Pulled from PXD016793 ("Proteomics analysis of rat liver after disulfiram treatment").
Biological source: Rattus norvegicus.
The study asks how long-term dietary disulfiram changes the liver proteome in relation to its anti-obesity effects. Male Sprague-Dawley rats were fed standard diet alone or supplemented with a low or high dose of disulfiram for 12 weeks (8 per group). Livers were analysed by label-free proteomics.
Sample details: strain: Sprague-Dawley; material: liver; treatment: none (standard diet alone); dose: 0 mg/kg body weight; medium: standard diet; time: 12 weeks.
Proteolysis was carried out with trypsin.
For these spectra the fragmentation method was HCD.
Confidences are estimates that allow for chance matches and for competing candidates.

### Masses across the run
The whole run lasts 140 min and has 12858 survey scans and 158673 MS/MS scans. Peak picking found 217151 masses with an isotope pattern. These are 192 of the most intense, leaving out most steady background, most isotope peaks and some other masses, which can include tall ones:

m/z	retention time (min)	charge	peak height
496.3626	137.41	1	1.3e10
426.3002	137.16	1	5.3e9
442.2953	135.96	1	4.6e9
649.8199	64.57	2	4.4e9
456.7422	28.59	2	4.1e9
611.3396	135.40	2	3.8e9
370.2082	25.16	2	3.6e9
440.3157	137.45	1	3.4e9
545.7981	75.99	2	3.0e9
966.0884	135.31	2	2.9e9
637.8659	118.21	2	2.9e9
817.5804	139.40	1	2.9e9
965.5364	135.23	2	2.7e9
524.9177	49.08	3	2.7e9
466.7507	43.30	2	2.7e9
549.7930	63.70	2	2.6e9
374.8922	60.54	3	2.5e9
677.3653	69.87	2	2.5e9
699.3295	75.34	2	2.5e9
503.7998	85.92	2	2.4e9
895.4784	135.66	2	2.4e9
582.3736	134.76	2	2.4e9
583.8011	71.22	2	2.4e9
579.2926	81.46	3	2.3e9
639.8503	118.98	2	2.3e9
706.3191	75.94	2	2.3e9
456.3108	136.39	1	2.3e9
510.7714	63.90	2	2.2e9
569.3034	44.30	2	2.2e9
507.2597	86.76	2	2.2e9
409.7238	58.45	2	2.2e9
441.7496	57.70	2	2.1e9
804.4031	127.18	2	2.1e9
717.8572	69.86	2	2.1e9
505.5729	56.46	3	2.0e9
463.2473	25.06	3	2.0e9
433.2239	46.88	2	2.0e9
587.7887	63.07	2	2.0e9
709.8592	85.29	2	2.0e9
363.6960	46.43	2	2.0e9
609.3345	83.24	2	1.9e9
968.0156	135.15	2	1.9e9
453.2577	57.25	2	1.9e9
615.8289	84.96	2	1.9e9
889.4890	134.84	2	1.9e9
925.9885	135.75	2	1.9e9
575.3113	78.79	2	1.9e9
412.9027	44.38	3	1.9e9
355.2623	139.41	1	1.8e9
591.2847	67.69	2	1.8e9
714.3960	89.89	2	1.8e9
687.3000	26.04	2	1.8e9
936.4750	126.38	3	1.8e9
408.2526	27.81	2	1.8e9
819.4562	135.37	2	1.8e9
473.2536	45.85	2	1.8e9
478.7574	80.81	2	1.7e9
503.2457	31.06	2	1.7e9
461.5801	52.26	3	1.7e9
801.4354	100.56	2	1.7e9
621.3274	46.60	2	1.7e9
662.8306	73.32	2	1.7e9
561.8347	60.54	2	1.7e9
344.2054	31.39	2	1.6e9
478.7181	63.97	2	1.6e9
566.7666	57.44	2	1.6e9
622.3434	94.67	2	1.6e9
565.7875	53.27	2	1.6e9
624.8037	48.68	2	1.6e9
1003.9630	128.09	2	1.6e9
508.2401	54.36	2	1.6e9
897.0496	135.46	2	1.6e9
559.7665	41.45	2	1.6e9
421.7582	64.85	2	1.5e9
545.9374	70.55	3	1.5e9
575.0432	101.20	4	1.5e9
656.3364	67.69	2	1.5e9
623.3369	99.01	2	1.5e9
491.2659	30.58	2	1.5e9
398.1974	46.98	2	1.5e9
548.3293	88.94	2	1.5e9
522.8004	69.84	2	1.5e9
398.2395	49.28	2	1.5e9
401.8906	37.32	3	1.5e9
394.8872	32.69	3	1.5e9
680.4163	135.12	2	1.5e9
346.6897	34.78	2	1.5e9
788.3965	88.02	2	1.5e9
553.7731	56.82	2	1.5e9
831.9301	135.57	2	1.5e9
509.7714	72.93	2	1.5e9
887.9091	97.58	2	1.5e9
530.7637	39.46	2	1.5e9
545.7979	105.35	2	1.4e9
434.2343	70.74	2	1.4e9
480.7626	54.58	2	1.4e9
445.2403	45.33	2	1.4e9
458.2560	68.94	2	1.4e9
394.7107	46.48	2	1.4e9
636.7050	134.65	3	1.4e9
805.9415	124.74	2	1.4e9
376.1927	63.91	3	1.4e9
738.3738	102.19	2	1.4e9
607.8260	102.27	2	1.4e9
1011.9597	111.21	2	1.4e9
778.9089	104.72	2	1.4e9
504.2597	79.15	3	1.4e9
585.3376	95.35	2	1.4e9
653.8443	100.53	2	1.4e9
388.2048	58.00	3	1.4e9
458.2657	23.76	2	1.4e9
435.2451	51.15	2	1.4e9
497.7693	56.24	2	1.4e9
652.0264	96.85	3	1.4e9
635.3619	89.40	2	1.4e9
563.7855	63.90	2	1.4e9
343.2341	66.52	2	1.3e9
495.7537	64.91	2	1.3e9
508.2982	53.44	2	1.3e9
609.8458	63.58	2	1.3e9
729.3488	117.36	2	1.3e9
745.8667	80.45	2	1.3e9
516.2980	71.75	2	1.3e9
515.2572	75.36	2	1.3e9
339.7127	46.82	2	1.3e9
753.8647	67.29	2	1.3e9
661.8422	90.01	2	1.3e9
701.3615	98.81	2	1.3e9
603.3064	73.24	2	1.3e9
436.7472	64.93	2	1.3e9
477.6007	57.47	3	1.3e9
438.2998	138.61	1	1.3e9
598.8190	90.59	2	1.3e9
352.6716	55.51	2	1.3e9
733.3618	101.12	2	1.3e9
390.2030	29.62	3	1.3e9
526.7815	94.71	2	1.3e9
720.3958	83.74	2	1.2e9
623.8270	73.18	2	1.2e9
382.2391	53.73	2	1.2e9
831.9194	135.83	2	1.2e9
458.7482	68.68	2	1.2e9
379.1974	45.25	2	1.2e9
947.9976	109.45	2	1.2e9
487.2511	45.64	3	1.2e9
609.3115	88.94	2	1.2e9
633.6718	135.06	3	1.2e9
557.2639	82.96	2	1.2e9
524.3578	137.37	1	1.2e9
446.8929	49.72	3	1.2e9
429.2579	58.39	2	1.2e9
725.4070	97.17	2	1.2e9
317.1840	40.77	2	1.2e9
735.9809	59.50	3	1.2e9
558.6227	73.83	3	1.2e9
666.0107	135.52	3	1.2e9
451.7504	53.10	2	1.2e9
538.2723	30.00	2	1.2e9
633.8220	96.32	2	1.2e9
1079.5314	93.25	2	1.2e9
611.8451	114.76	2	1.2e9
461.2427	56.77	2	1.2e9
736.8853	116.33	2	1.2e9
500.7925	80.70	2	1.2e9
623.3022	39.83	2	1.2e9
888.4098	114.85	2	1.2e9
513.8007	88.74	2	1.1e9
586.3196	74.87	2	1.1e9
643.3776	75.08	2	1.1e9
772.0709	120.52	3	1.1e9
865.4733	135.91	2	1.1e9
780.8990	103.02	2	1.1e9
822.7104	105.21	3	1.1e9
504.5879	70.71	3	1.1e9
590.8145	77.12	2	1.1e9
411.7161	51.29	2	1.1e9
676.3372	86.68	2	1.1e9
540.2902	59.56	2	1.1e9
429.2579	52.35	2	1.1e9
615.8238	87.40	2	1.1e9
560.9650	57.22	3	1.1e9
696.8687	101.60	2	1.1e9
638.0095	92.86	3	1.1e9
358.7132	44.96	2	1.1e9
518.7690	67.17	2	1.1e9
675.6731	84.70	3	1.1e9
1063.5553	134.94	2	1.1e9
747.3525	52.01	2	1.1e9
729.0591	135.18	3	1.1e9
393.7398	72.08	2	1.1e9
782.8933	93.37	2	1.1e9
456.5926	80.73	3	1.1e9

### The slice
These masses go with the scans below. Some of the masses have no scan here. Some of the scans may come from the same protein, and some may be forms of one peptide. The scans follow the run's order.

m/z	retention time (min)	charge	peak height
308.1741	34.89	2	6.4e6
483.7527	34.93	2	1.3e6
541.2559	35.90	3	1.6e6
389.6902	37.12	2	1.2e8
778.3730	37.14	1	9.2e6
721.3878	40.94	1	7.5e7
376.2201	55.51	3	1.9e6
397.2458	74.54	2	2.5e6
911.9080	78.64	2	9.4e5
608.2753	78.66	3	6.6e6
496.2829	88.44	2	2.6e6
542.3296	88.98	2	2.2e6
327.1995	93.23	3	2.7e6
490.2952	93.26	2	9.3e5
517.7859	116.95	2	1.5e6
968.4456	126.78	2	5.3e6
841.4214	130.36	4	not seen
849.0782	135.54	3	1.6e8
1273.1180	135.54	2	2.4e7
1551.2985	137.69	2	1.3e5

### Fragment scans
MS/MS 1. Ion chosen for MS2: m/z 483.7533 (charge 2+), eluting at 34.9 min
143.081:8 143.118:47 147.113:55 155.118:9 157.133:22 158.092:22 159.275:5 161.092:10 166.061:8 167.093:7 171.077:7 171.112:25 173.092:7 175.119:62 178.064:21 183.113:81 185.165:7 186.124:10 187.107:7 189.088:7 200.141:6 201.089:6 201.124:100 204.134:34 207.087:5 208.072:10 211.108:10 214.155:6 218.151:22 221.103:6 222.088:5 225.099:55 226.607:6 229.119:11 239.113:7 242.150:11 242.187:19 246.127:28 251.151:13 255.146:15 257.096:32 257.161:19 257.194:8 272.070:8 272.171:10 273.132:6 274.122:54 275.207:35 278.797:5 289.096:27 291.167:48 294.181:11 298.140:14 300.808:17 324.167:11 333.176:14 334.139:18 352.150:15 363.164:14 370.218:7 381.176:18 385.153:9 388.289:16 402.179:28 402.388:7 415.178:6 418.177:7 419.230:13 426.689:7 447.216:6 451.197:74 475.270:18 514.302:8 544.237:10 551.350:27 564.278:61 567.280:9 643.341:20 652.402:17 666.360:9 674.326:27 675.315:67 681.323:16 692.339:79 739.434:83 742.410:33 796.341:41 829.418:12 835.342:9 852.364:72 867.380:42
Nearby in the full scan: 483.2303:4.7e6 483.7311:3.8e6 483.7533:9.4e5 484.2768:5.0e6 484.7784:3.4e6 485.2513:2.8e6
Peak labels: 158.092 is y1-NH3 | 175.119 is y1 | 207.087 is b2-H2O | 225.099 is b2 | 255.146 is y2-NH3 | 272.171 is y2 | 324.167 is b3 | 514.302 is y4 | 643.341 is y5 | 742.410 is y6
Peptide call: SHVEELPR, 0.90
From: Unconventional myosin-IXb (Myo9b, Q63358)
Probably mixed in: LC[Carbamidomethyl]QLC[Carbamidomethyl]SGK/2 at m/z 483.23, with 147.113 is y1 | 204.134 is y2 | 274.122 is b2 | 291.167 is y3 | 402.179 is b3 | 451.197 is y4 | 564.278 is y5 | 692.339 is y6 | 852.364 is y7

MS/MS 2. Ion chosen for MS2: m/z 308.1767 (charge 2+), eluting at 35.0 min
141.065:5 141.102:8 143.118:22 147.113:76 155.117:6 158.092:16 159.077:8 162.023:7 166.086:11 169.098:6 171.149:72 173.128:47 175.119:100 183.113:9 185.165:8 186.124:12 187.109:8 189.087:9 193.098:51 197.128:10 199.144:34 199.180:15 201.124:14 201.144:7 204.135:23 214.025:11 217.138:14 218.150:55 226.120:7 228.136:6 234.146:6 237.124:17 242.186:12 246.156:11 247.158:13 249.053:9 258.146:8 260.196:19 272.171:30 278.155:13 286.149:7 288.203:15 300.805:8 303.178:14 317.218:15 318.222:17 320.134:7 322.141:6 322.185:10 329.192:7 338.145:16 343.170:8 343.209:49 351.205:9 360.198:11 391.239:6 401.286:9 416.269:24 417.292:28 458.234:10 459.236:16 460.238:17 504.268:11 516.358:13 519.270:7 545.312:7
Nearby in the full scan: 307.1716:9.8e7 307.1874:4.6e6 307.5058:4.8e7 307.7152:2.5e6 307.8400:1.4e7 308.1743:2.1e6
Peak labels: -
Peptide call: unassigned

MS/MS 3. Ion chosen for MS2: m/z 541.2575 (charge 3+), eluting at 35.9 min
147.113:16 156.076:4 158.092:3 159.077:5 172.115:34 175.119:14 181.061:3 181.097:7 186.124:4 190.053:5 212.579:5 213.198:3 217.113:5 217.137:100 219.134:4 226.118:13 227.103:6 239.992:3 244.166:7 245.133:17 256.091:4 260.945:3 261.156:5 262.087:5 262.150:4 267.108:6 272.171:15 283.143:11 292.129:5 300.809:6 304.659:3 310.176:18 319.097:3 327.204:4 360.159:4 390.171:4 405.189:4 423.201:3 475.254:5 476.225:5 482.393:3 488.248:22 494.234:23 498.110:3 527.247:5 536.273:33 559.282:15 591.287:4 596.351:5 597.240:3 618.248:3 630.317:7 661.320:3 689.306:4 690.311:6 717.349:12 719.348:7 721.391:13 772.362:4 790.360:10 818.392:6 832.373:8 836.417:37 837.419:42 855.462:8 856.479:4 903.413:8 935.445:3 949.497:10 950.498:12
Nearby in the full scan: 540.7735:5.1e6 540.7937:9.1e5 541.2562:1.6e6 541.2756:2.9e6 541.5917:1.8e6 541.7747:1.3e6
Peak labels: 158.092 is y1-NH3 | 175.119 is y1 | 267.108 is b2 | 405.189 is b4-H2O | 423.201 is b4 | 476.225 is b5-H2O | 488.248 is y4 | 494.234 is b5 | 559.282 is y5 | 591.287 is b6 | 630.317 is y6 | 717.349 is y7 | 719.348 is b7 | 772.362 is b8-H2O | 832.373 is y8 | 903.413 is y9
Peptide call: EHGVAPQADSAAPSER, 0.99
From: DnaJ homolog subfamily C member 2 (Dnajc2, Q7TQ20)

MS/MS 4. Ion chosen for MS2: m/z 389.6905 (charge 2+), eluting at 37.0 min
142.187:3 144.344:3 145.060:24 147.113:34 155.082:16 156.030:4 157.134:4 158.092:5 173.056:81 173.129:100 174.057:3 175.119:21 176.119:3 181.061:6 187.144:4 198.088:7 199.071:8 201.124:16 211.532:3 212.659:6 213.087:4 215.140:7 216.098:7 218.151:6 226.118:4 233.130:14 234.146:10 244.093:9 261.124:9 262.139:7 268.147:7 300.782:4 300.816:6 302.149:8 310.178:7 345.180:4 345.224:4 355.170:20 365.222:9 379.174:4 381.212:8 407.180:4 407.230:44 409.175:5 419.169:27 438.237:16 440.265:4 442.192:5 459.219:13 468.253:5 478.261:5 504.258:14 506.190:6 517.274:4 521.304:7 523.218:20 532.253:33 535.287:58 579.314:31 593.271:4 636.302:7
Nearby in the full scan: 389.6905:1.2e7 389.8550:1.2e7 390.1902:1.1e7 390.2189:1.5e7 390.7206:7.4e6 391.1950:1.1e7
Peak labels: 145.060 is a2 | 147.113 is y1 | 173.056 is b2 | 174.057 is b2 isotope | 216.098 is a3 | 226.118 is internal GAP | 234.146 is y2 | 244.093 is b3 | 268.147 is y5^2+ | 302.149 is internal PGF | 381.212 is y3 | 438.237 is y4 | 517.274 is y5-H2O | 535.287 is y5
Peptide call: DGAPGFSK, 0.99
From: Glycine N-methyltransferase (Gnmt, P13255)

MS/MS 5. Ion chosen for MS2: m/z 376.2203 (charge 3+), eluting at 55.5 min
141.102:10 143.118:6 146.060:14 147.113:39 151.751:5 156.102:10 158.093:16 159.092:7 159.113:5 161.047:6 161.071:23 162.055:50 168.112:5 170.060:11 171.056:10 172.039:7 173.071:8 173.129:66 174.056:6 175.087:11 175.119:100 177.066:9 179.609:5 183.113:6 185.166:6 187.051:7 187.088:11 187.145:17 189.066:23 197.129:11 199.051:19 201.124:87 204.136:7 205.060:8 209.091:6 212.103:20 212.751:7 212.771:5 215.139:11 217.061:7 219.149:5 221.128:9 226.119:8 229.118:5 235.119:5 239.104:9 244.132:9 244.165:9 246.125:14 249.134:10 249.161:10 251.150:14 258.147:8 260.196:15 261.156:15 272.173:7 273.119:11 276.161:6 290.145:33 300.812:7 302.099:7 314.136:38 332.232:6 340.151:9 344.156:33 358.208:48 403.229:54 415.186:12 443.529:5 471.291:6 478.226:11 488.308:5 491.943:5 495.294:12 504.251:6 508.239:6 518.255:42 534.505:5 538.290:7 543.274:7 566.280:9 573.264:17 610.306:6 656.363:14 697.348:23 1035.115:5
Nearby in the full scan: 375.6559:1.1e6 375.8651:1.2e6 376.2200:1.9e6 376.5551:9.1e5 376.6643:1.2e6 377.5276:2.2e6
Peak labels: 147.113 is y1 | 179.609 is y3^2+ | 235.119 is b4-NH3^2+ | 244.132 is y2-NH3 | 261.156 is y2 | 358.208 is y3 | 471.291 is y4 | 543.274 is b5 | 656.363 is b6
Peptide call: LKDEGLLPNK, 0.65
From: Leucine carboxyl methyltransferase 1 (Lcmt1, Q6P4Z6), if the peptide is right

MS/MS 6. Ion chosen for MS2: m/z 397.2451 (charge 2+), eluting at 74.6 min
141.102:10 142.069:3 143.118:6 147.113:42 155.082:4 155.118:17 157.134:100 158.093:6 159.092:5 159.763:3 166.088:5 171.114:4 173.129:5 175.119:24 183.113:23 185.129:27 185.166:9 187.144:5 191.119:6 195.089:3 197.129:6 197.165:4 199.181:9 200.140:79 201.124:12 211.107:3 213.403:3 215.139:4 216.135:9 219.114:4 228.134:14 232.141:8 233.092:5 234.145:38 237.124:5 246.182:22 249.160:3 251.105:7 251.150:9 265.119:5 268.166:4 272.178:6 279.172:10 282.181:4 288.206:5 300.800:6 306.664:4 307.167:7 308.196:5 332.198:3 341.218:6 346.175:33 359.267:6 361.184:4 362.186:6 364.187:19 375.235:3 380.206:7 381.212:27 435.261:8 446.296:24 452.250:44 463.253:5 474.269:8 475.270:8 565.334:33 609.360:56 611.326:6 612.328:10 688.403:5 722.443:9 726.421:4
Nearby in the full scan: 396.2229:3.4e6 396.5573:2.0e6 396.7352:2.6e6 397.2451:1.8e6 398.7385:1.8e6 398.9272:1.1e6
Peak labels: 147.113 is y1 | 157.134 is a2 | 185.129 is b2 | 215.139 is y4-NH3^2+ | 246.182 is y2 | 346.175 is internal LYS-H2O | 359.267 is y3 | 364.187 is internal LYS | 446.296 is y4 | 463.253 is internal YSLV | 609.360 is y5 | 722.443 is y6
Peptide call: ALYSLVK, 0.99
From: Lipid droplet-associated hydrolase (Ldah, Q5HZX7)

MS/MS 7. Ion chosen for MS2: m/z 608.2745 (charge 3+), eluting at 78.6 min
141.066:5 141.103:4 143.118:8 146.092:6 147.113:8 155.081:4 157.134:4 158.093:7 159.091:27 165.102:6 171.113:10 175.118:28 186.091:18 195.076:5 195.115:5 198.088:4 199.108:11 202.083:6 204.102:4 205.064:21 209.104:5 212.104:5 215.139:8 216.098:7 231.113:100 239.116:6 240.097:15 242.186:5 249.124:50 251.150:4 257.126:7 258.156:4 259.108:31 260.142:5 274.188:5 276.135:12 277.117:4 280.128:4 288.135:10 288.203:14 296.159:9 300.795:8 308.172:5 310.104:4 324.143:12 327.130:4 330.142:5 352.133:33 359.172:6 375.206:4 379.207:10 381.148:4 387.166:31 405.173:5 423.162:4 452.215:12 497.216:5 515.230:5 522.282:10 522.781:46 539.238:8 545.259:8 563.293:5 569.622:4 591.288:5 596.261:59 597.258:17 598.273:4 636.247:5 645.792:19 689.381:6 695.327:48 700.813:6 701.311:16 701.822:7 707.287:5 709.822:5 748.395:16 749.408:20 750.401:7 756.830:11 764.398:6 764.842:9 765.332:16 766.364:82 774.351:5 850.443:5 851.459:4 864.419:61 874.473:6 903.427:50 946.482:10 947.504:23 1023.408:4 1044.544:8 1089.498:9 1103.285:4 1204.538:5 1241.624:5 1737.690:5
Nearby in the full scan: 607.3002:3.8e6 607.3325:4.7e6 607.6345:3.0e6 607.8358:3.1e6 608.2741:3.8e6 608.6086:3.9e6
Peak labels: 143.118 is internal AV-CO | 158.093 is y1-NH3 | 159.091 is immonium W | 171.113 is internal AV | 175.118 is y1 | 198.088 is internal QS-H2O | 202.083 is internal SN | 209.104 is internal HA | 216.098 is internal QS | 249.124 is a2 | 257.126 is internal QQ | 259.108 is b2-H2O | 276.135 is internal FQ | 277.117 is b2 | 308.172 is internal HAV | 324.143 is internal WH | 330.142 is internal QSN | 379.207 is y3 | 387.166 is b3-H2O | 405.173 is b3 | 452.215 is y8^2+ | 539.238 is y4 | 545.259 is y9^2+ | 596.261 is y5 | 645.792 is y11^2+ | 695.327 is y6 | 700.813 is y12-H2O^2+ | 701.311 is y12-NH3^2+ | 709.822 is y12^2+ | 764.842 is y13-H2O^2+ | 765.332 is y13-NH3^2+ | 766.364 is y7 | 903.427 is y8 | 1089.498 is y9
Peptide call: EFQQSNWHAVGC[Carbamidomethyl]GFR, 0.99
From: Methionine adenosyltransferase 2 subunit beta (Mat2b, Q5U2R0)

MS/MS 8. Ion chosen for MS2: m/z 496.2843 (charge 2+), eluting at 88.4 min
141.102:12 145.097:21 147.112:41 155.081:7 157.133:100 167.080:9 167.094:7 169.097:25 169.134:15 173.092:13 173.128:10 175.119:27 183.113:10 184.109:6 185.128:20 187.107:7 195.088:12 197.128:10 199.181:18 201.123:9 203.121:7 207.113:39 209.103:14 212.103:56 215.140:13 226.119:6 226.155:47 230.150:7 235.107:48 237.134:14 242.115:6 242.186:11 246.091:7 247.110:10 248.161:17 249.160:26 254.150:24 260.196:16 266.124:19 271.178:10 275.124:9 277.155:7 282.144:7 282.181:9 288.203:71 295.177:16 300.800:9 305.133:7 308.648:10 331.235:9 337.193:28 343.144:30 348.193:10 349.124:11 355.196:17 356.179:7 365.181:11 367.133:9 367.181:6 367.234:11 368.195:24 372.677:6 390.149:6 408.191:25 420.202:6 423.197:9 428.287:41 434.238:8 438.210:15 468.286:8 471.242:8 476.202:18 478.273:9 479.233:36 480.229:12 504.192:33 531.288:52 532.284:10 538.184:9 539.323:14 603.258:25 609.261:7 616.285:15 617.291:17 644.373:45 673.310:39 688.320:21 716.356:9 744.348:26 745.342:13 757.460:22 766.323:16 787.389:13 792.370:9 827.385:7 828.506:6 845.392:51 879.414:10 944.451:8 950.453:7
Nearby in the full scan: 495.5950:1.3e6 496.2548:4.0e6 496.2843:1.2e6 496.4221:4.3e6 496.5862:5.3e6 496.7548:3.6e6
Peak labels: 175.119 is y1 | 207.113 is a2 | 235.107 is b2 | 271.178 is y2-NH3 | 288.203 is y2 | 348.193 is b3 | 531.288 is y5 | 644.373 is y6 | 757.460 is y7 | 828.506 is y8
Peptide call: YAIIGADLR, 0.99
From: Leucine carboxyl methyltransferase 1 (Lcmt1, Q6P4Z6)

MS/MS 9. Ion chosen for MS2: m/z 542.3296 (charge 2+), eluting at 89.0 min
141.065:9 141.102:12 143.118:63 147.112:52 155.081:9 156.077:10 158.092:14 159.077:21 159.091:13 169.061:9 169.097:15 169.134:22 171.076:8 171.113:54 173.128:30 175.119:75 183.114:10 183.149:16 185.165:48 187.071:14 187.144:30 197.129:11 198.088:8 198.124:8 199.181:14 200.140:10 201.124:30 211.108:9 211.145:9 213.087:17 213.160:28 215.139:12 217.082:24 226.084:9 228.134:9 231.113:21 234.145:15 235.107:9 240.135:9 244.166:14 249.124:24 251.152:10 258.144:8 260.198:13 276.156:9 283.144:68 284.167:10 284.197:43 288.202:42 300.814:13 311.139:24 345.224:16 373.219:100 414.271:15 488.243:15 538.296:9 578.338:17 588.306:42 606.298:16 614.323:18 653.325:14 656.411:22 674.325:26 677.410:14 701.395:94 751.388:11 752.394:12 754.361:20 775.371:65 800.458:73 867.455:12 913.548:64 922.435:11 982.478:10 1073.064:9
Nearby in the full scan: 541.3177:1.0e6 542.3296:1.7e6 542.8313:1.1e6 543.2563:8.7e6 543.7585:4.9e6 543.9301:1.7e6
Peak labels: 143.118 is a2 | 158.092 is y1-NH3 | 171.113 is b2 | 175.119 is y1 | 284.197 is b3 | 288.202 is y2 | 345.224 is y3 | 588.306 is y5 | 701.395 is y6 | 800.458 is y7 | 913.548 is y8
Peptide call: AVIVLNEGIR, 0.99
From: Carboxypeptidase D (Cpd, Q9JHW1)
Probably mixed in: YFTWDPTR/2 at m/z 543.26, with 311.139 is b2 | 373.219 is y3 | 488.243 is y4 | 674.325 is y5 | 775.371 is y6 | 922.435 is y7

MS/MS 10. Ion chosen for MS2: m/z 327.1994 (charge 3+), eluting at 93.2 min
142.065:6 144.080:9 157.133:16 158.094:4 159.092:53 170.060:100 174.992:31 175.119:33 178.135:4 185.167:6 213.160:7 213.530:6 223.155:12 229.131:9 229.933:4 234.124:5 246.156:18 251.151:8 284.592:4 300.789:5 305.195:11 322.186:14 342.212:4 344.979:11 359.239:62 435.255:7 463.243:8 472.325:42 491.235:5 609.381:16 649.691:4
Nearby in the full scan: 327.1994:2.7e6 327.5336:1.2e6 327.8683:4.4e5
Peak labels: 158.094 is y1-NH3 | 159.092 is immonium W | 175.119 is y1 | 223.155 is internal LH-CO | 229.131 is y2-NH3 | 246.156 is y2 | 251.151 is internal LH | 305.195 is y5^2+ | 322.186 is internal ALH | 342.212 is y3-NH3 | 359.239 is y3 | 472.325 is y4 | 609.381 is y5
Peptide call: WALHILAR, 0.99
From: Importin 7 (Predicted), isoform CRA_c (Ipo7, A6I801)

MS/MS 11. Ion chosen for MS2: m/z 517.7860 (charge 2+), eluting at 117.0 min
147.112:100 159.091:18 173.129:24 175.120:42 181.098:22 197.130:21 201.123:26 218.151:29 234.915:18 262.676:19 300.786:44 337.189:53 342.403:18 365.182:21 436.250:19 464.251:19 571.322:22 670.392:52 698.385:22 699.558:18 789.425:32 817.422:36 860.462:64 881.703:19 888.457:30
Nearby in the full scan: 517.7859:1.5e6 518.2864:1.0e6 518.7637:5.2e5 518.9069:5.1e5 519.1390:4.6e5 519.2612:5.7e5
Peak labels: -
Peptide call: unidentified

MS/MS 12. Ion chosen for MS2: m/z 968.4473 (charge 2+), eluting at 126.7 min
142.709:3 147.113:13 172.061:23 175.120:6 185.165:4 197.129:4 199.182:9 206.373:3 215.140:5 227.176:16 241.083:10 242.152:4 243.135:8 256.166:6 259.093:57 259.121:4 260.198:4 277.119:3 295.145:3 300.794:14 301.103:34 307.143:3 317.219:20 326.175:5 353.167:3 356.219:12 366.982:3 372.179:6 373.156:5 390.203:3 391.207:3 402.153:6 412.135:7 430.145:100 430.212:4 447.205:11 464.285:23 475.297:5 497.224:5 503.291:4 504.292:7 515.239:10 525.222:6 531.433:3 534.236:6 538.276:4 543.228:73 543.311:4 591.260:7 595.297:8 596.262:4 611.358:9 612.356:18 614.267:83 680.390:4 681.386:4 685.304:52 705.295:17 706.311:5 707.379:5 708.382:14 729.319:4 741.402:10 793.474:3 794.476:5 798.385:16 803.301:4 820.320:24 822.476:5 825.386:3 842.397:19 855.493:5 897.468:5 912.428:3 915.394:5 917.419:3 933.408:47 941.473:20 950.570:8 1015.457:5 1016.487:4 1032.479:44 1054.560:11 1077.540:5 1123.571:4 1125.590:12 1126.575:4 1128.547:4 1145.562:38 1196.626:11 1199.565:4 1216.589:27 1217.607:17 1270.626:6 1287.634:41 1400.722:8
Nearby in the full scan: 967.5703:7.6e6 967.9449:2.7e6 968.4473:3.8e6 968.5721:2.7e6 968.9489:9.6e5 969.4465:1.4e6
Peak labels: -
Peptide call: unknown

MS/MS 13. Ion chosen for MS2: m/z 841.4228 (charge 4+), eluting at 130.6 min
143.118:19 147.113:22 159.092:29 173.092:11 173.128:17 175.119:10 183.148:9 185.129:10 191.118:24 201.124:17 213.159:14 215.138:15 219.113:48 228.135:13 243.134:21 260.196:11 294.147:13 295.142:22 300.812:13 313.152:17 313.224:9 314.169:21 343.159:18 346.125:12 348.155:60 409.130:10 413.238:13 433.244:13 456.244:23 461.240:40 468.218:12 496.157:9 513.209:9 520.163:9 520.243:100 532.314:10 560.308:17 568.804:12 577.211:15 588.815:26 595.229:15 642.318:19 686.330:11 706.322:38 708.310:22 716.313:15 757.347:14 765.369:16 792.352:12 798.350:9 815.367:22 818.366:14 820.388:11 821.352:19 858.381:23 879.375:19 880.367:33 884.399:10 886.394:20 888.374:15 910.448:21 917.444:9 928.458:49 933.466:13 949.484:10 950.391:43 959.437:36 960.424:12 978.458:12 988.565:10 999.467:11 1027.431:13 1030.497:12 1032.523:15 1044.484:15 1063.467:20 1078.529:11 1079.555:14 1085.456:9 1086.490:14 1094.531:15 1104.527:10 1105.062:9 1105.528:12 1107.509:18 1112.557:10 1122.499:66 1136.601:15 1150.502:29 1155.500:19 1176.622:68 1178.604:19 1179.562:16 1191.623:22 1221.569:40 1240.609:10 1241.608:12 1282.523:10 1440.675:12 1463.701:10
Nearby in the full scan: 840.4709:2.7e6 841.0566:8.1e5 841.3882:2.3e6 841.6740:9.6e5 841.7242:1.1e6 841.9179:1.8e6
Peak labels: 147.113 is y1 | 260.196 is y2 | 409.130 is b3 | 496.157 is b4 | 577.211 is b5-H2O | 588.815 is y9^2+ | 595.229 is b5 | 642.318 is b17^3+ | 708.310 is b6 | 815.367 is b21^3+ | 880.367 is b8 | 1027.431 is b9 | 1044.484 is b18^2+ | 1079.555 is y8 | 1176.622 is y9
Peptide call: C[Carbamidomethyl]Q[Ammonia-loss]HSVLGDFKPYRPGQAYVPC[Carbamidomethyl]YFIHVLK, 0.40
From: Glycine N-methyltransferase (Gnmt, P13255), if the peptide is right

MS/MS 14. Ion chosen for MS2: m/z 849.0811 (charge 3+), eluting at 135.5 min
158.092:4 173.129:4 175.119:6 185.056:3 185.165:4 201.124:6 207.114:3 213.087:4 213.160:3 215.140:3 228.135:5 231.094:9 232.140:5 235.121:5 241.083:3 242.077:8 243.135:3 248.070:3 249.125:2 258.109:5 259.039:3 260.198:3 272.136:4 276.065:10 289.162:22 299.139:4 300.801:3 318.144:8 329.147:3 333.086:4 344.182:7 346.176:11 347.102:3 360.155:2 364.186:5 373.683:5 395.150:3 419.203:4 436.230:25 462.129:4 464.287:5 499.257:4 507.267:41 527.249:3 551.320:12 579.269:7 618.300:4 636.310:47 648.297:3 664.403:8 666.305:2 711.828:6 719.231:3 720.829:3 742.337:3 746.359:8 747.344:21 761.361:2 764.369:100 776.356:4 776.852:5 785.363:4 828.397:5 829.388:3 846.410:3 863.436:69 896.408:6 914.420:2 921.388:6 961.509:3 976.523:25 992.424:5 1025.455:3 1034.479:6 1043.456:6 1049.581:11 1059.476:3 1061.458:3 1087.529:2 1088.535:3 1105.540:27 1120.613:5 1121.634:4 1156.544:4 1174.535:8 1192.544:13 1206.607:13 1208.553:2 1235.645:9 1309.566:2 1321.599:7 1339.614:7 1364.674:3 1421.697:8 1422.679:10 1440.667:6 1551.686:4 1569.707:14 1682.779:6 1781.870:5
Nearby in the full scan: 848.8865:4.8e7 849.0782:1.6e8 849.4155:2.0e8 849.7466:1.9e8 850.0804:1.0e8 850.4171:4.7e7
Peak labels: 158.092 is y1-NH3 | 173.129 is a2 | 175.119 is y1 | 185.165 is internal LV-CO | 201.124 is b2 | 213.160 is internal LV | 215.140 is internal EL-CO | 228.135 is internal VQ | 232.140 is y2 | 235.121 is internal PH | 243.135 is internal EL | 249.125 is internal FT | 258.109 is internal QE | 272.136 is y3-NH3 | 289.162 is y3 | 329.147 is internal QEA | 344.182 is internal TEL | 346.176 is b3-H2O | 364.186 is b3 | 373.683 is y7-H2O^2+ | 395.150 is internal PHC[Carbamidomethyl] | 419.203 is y4-NH3 | 436.230 is y4 | 499.257 is a4 | 507.267 is y5 | 527.249 is b4 | 579.269 is internal PHC[Carbamidomethyl]LA | 618.300 is y6-H2O | 636.310 is y6 | 666.305 is internal PHC[Carbamidomethyl]LAS | 711.828 is b12-H2O^2+ | 720.829 is b12^2+ | 746.359 is y7-H2O | 747.344 is y7-NH3 | 761.361 is b6 | 764.369 is y7 | 776.356 is b13-H2O^2+ | 776.852 is b13-H2O^2+ isotope | 785.363 is b13^2+ | 846.410 is y8-NH3 | 863.436 is y8 | 921.388 is b7 | 976.523 is y9 | 1034.479 is b8 | 1088.535 is y10-NH3 | 1174.535 is b10-H2O | 1192.544 is b10 | 1206.607 is y11 | 1321.599 is b11-H2O | 1339.614 is b11 | 1440.667 is b12 | 1551.686 is b13-H2O | 1569.707 is b13 | 1682.779 is b14 | 1781.870 is b15
Peptide call: LSYYPHC[Carbamidomethyl]LASFTELVQEAFGGR, 0.99
From: Glycine N-methyltransferase (Gnmt, P13255)

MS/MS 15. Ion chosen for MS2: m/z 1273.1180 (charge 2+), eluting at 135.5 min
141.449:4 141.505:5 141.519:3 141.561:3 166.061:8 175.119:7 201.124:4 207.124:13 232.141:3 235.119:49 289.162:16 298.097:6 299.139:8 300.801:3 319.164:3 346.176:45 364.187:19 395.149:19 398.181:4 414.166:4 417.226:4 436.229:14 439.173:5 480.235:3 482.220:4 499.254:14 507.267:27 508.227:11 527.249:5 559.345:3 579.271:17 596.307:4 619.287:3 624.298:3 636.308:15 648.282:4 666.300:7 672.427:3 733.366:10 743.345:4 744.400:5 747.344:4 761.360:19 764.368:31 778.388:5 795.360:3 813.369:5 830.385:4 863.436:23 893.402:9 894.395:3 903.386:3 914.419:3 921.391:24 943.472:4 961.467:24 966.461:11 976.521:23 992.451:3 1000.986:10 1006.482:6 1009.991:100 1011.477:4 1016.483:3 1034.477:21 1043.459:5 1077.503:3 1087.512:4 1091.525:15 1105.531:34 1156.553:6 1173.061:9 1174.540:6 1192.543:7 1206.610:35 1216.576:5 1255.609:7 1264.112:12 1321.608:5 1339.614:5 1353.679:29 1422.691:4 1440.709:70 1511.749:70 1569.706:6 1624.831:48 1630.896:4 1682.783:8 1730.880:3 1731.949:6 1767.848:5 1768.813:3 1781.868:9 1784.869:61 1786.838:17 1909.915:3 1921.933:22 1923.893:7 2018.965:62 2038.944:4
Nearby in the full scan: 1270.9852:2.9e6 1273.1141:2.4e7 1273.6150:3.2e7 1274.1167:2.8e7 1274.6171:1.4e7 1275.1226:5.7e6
The same neutral mass as scan 14, in a different charge state and at about the same time. Recurring here: that scan's y3, y4, y5, y6, y7, y8, y9 and y11.
Peak labels: 175.119 is y1 | 201.124 is b2 | 207.124 is internal PH-CO | 232.141 is y2 | 235.119 is internal PH | 289.162 is y3 | 298.097 is internal HC[Carbamidomethyl] | 346.176 is b3-H2O | 364.187 is b3 | 395.149 is internal PHC[Carbamidomethyl] | 398.181 is internal YPH | 414.166 is internal SYY | 436.229 is y4 | 482.220 is internal HC[Carbamidomethyl]LA | 499.254 is a4 | 507.267 is y5 | 527.249 is b4 | 579.271 is internal PHC[Carbamidomethyl]LA | 596.307 is a5 | 619.287 is y6-NH3 | 624.298 is b5 | 636.308 is y6 | 666.300 is internal PHC[Carbamidomethyl]LAS | 733.366 is a6 | 743.345 is b6-H2O | 747.344 is y7-NH3 | 761.360 is b6 | 764.368 is y7 | 863.436 is y8 | 893.402 is a7 | 903.386 is b7-H2O | 921.391 is b7 | 961.467 is y17^2+ | 976.521 is y9 | 1000.986 is y18-H2O^2+ | 1006.482 is a8 | 1009.991 is y18^2+ | 1011.477 is b17-NH3^2+ | 1034.477 is b8 | 1087.512 is b9-H2O | 1091.525 is y19^2+ | 1173.061 is y20^2+ | 1174.540 is b10-H2O | 1192.543 is b10 | 1206.610 is y11 | 1216.576 is y21^2+ | 1264.112 is parent-H2O^2+ | 1321.608 is b11-H2O | 1339.614 is b11 | 1353.679 is y12 | 1422.691 is y13-H2O | 1440.709 is y13 | 1511.749 is y14 | 1569.706 is b13 | 1624.831 is y15 | 1682.783 is b14 | 1767.848 is y16-NH3 | 1781.868 is b15 | 1784.869 is y16 | 1909.915 is b16 | 1921.933 is y17 | 2018.965 is y18 | 2038.944 is b17
Peptide call: LSYYPHC[Carbamidomethyl]LASFTELVQEAFGGR, 0.99
From: Glycine N-methyltransferase (Gnmt, P13255)

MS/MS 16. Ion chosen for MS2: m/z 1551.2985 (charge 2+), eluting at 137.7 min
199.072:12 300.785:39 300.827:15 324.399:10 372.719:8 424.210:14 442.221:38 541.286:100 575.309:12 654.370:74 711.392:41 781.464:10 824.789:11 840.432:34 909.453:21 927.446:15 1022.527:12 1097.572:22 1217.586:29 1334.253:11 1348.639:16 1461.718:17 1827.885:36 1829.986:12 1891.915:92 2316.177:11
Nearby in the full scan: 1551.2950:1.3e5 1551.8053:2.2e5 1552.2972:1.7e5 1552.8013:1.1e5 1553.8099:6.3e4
Peak labels: -
Peptide call: no peptide assigned

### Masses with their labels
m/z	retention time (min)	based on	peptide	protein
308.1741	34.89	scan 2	no label	-
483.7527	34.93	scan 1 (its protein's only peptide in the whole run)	SHVEELPR	Myo9b (rests on one peptide)
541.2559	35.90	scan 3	EHGVAPQADSAAPSER	Dnajc2
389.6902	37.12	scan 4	DGAPGFSK	Gnmt
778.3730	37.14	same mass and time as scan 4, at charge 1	DGAPGFSK	Gnmt
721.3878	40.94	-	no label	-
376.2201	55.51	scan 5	LKDEGLLPNK (uncertain)	Lcmt1, if the peptide is right
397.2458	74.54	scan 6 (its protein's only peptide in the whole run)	ALYSLVK	Ldah (rests on one peptide)
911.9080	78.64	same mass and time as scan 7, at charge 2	EFQQSNWHAVGC[Carbamidomethyl]GFR	Mat2b
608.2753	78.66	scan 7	EFQQSNWHAVGC[Carbamidomethyl]GFR	Mat2b
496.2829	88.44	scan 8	YAIIGADLR	Lcmt1
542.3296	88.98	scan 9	AVIVLNEGIR	Cpd
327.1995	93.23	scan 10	WALHILAR	Ipo7
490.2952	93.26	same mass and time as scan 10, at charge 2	WALHILAR	Ipo7
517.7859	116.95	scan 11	no label	-
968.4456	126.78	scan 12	no label	-
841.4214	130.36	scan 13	C[Carbamidomethyl]Q[Ammonia-loss]HSVLGDFKPYRPGQAYVPC[Carbamidomethyl]YFIHVLK (only a guess)	Gnmt, if the peptide is right
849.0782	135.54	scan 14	LSYYPHC[Carbamidomethyl]LASFTELVQEAFGGR	Gnmt
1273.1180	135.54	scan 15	LSYYPHC[Carbamidomethyl]LASFTELVQEAFGGR	Gnmt
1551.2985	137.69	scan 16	no label	-

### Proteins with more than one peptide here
- Scans 4, 14 and 15: 2 peptides of Glycine N-methyltransferase (Gnmt, P13255). These scans cover residues 231-238 and 241-262 of its 293 residues. Scan 13 may belong here too.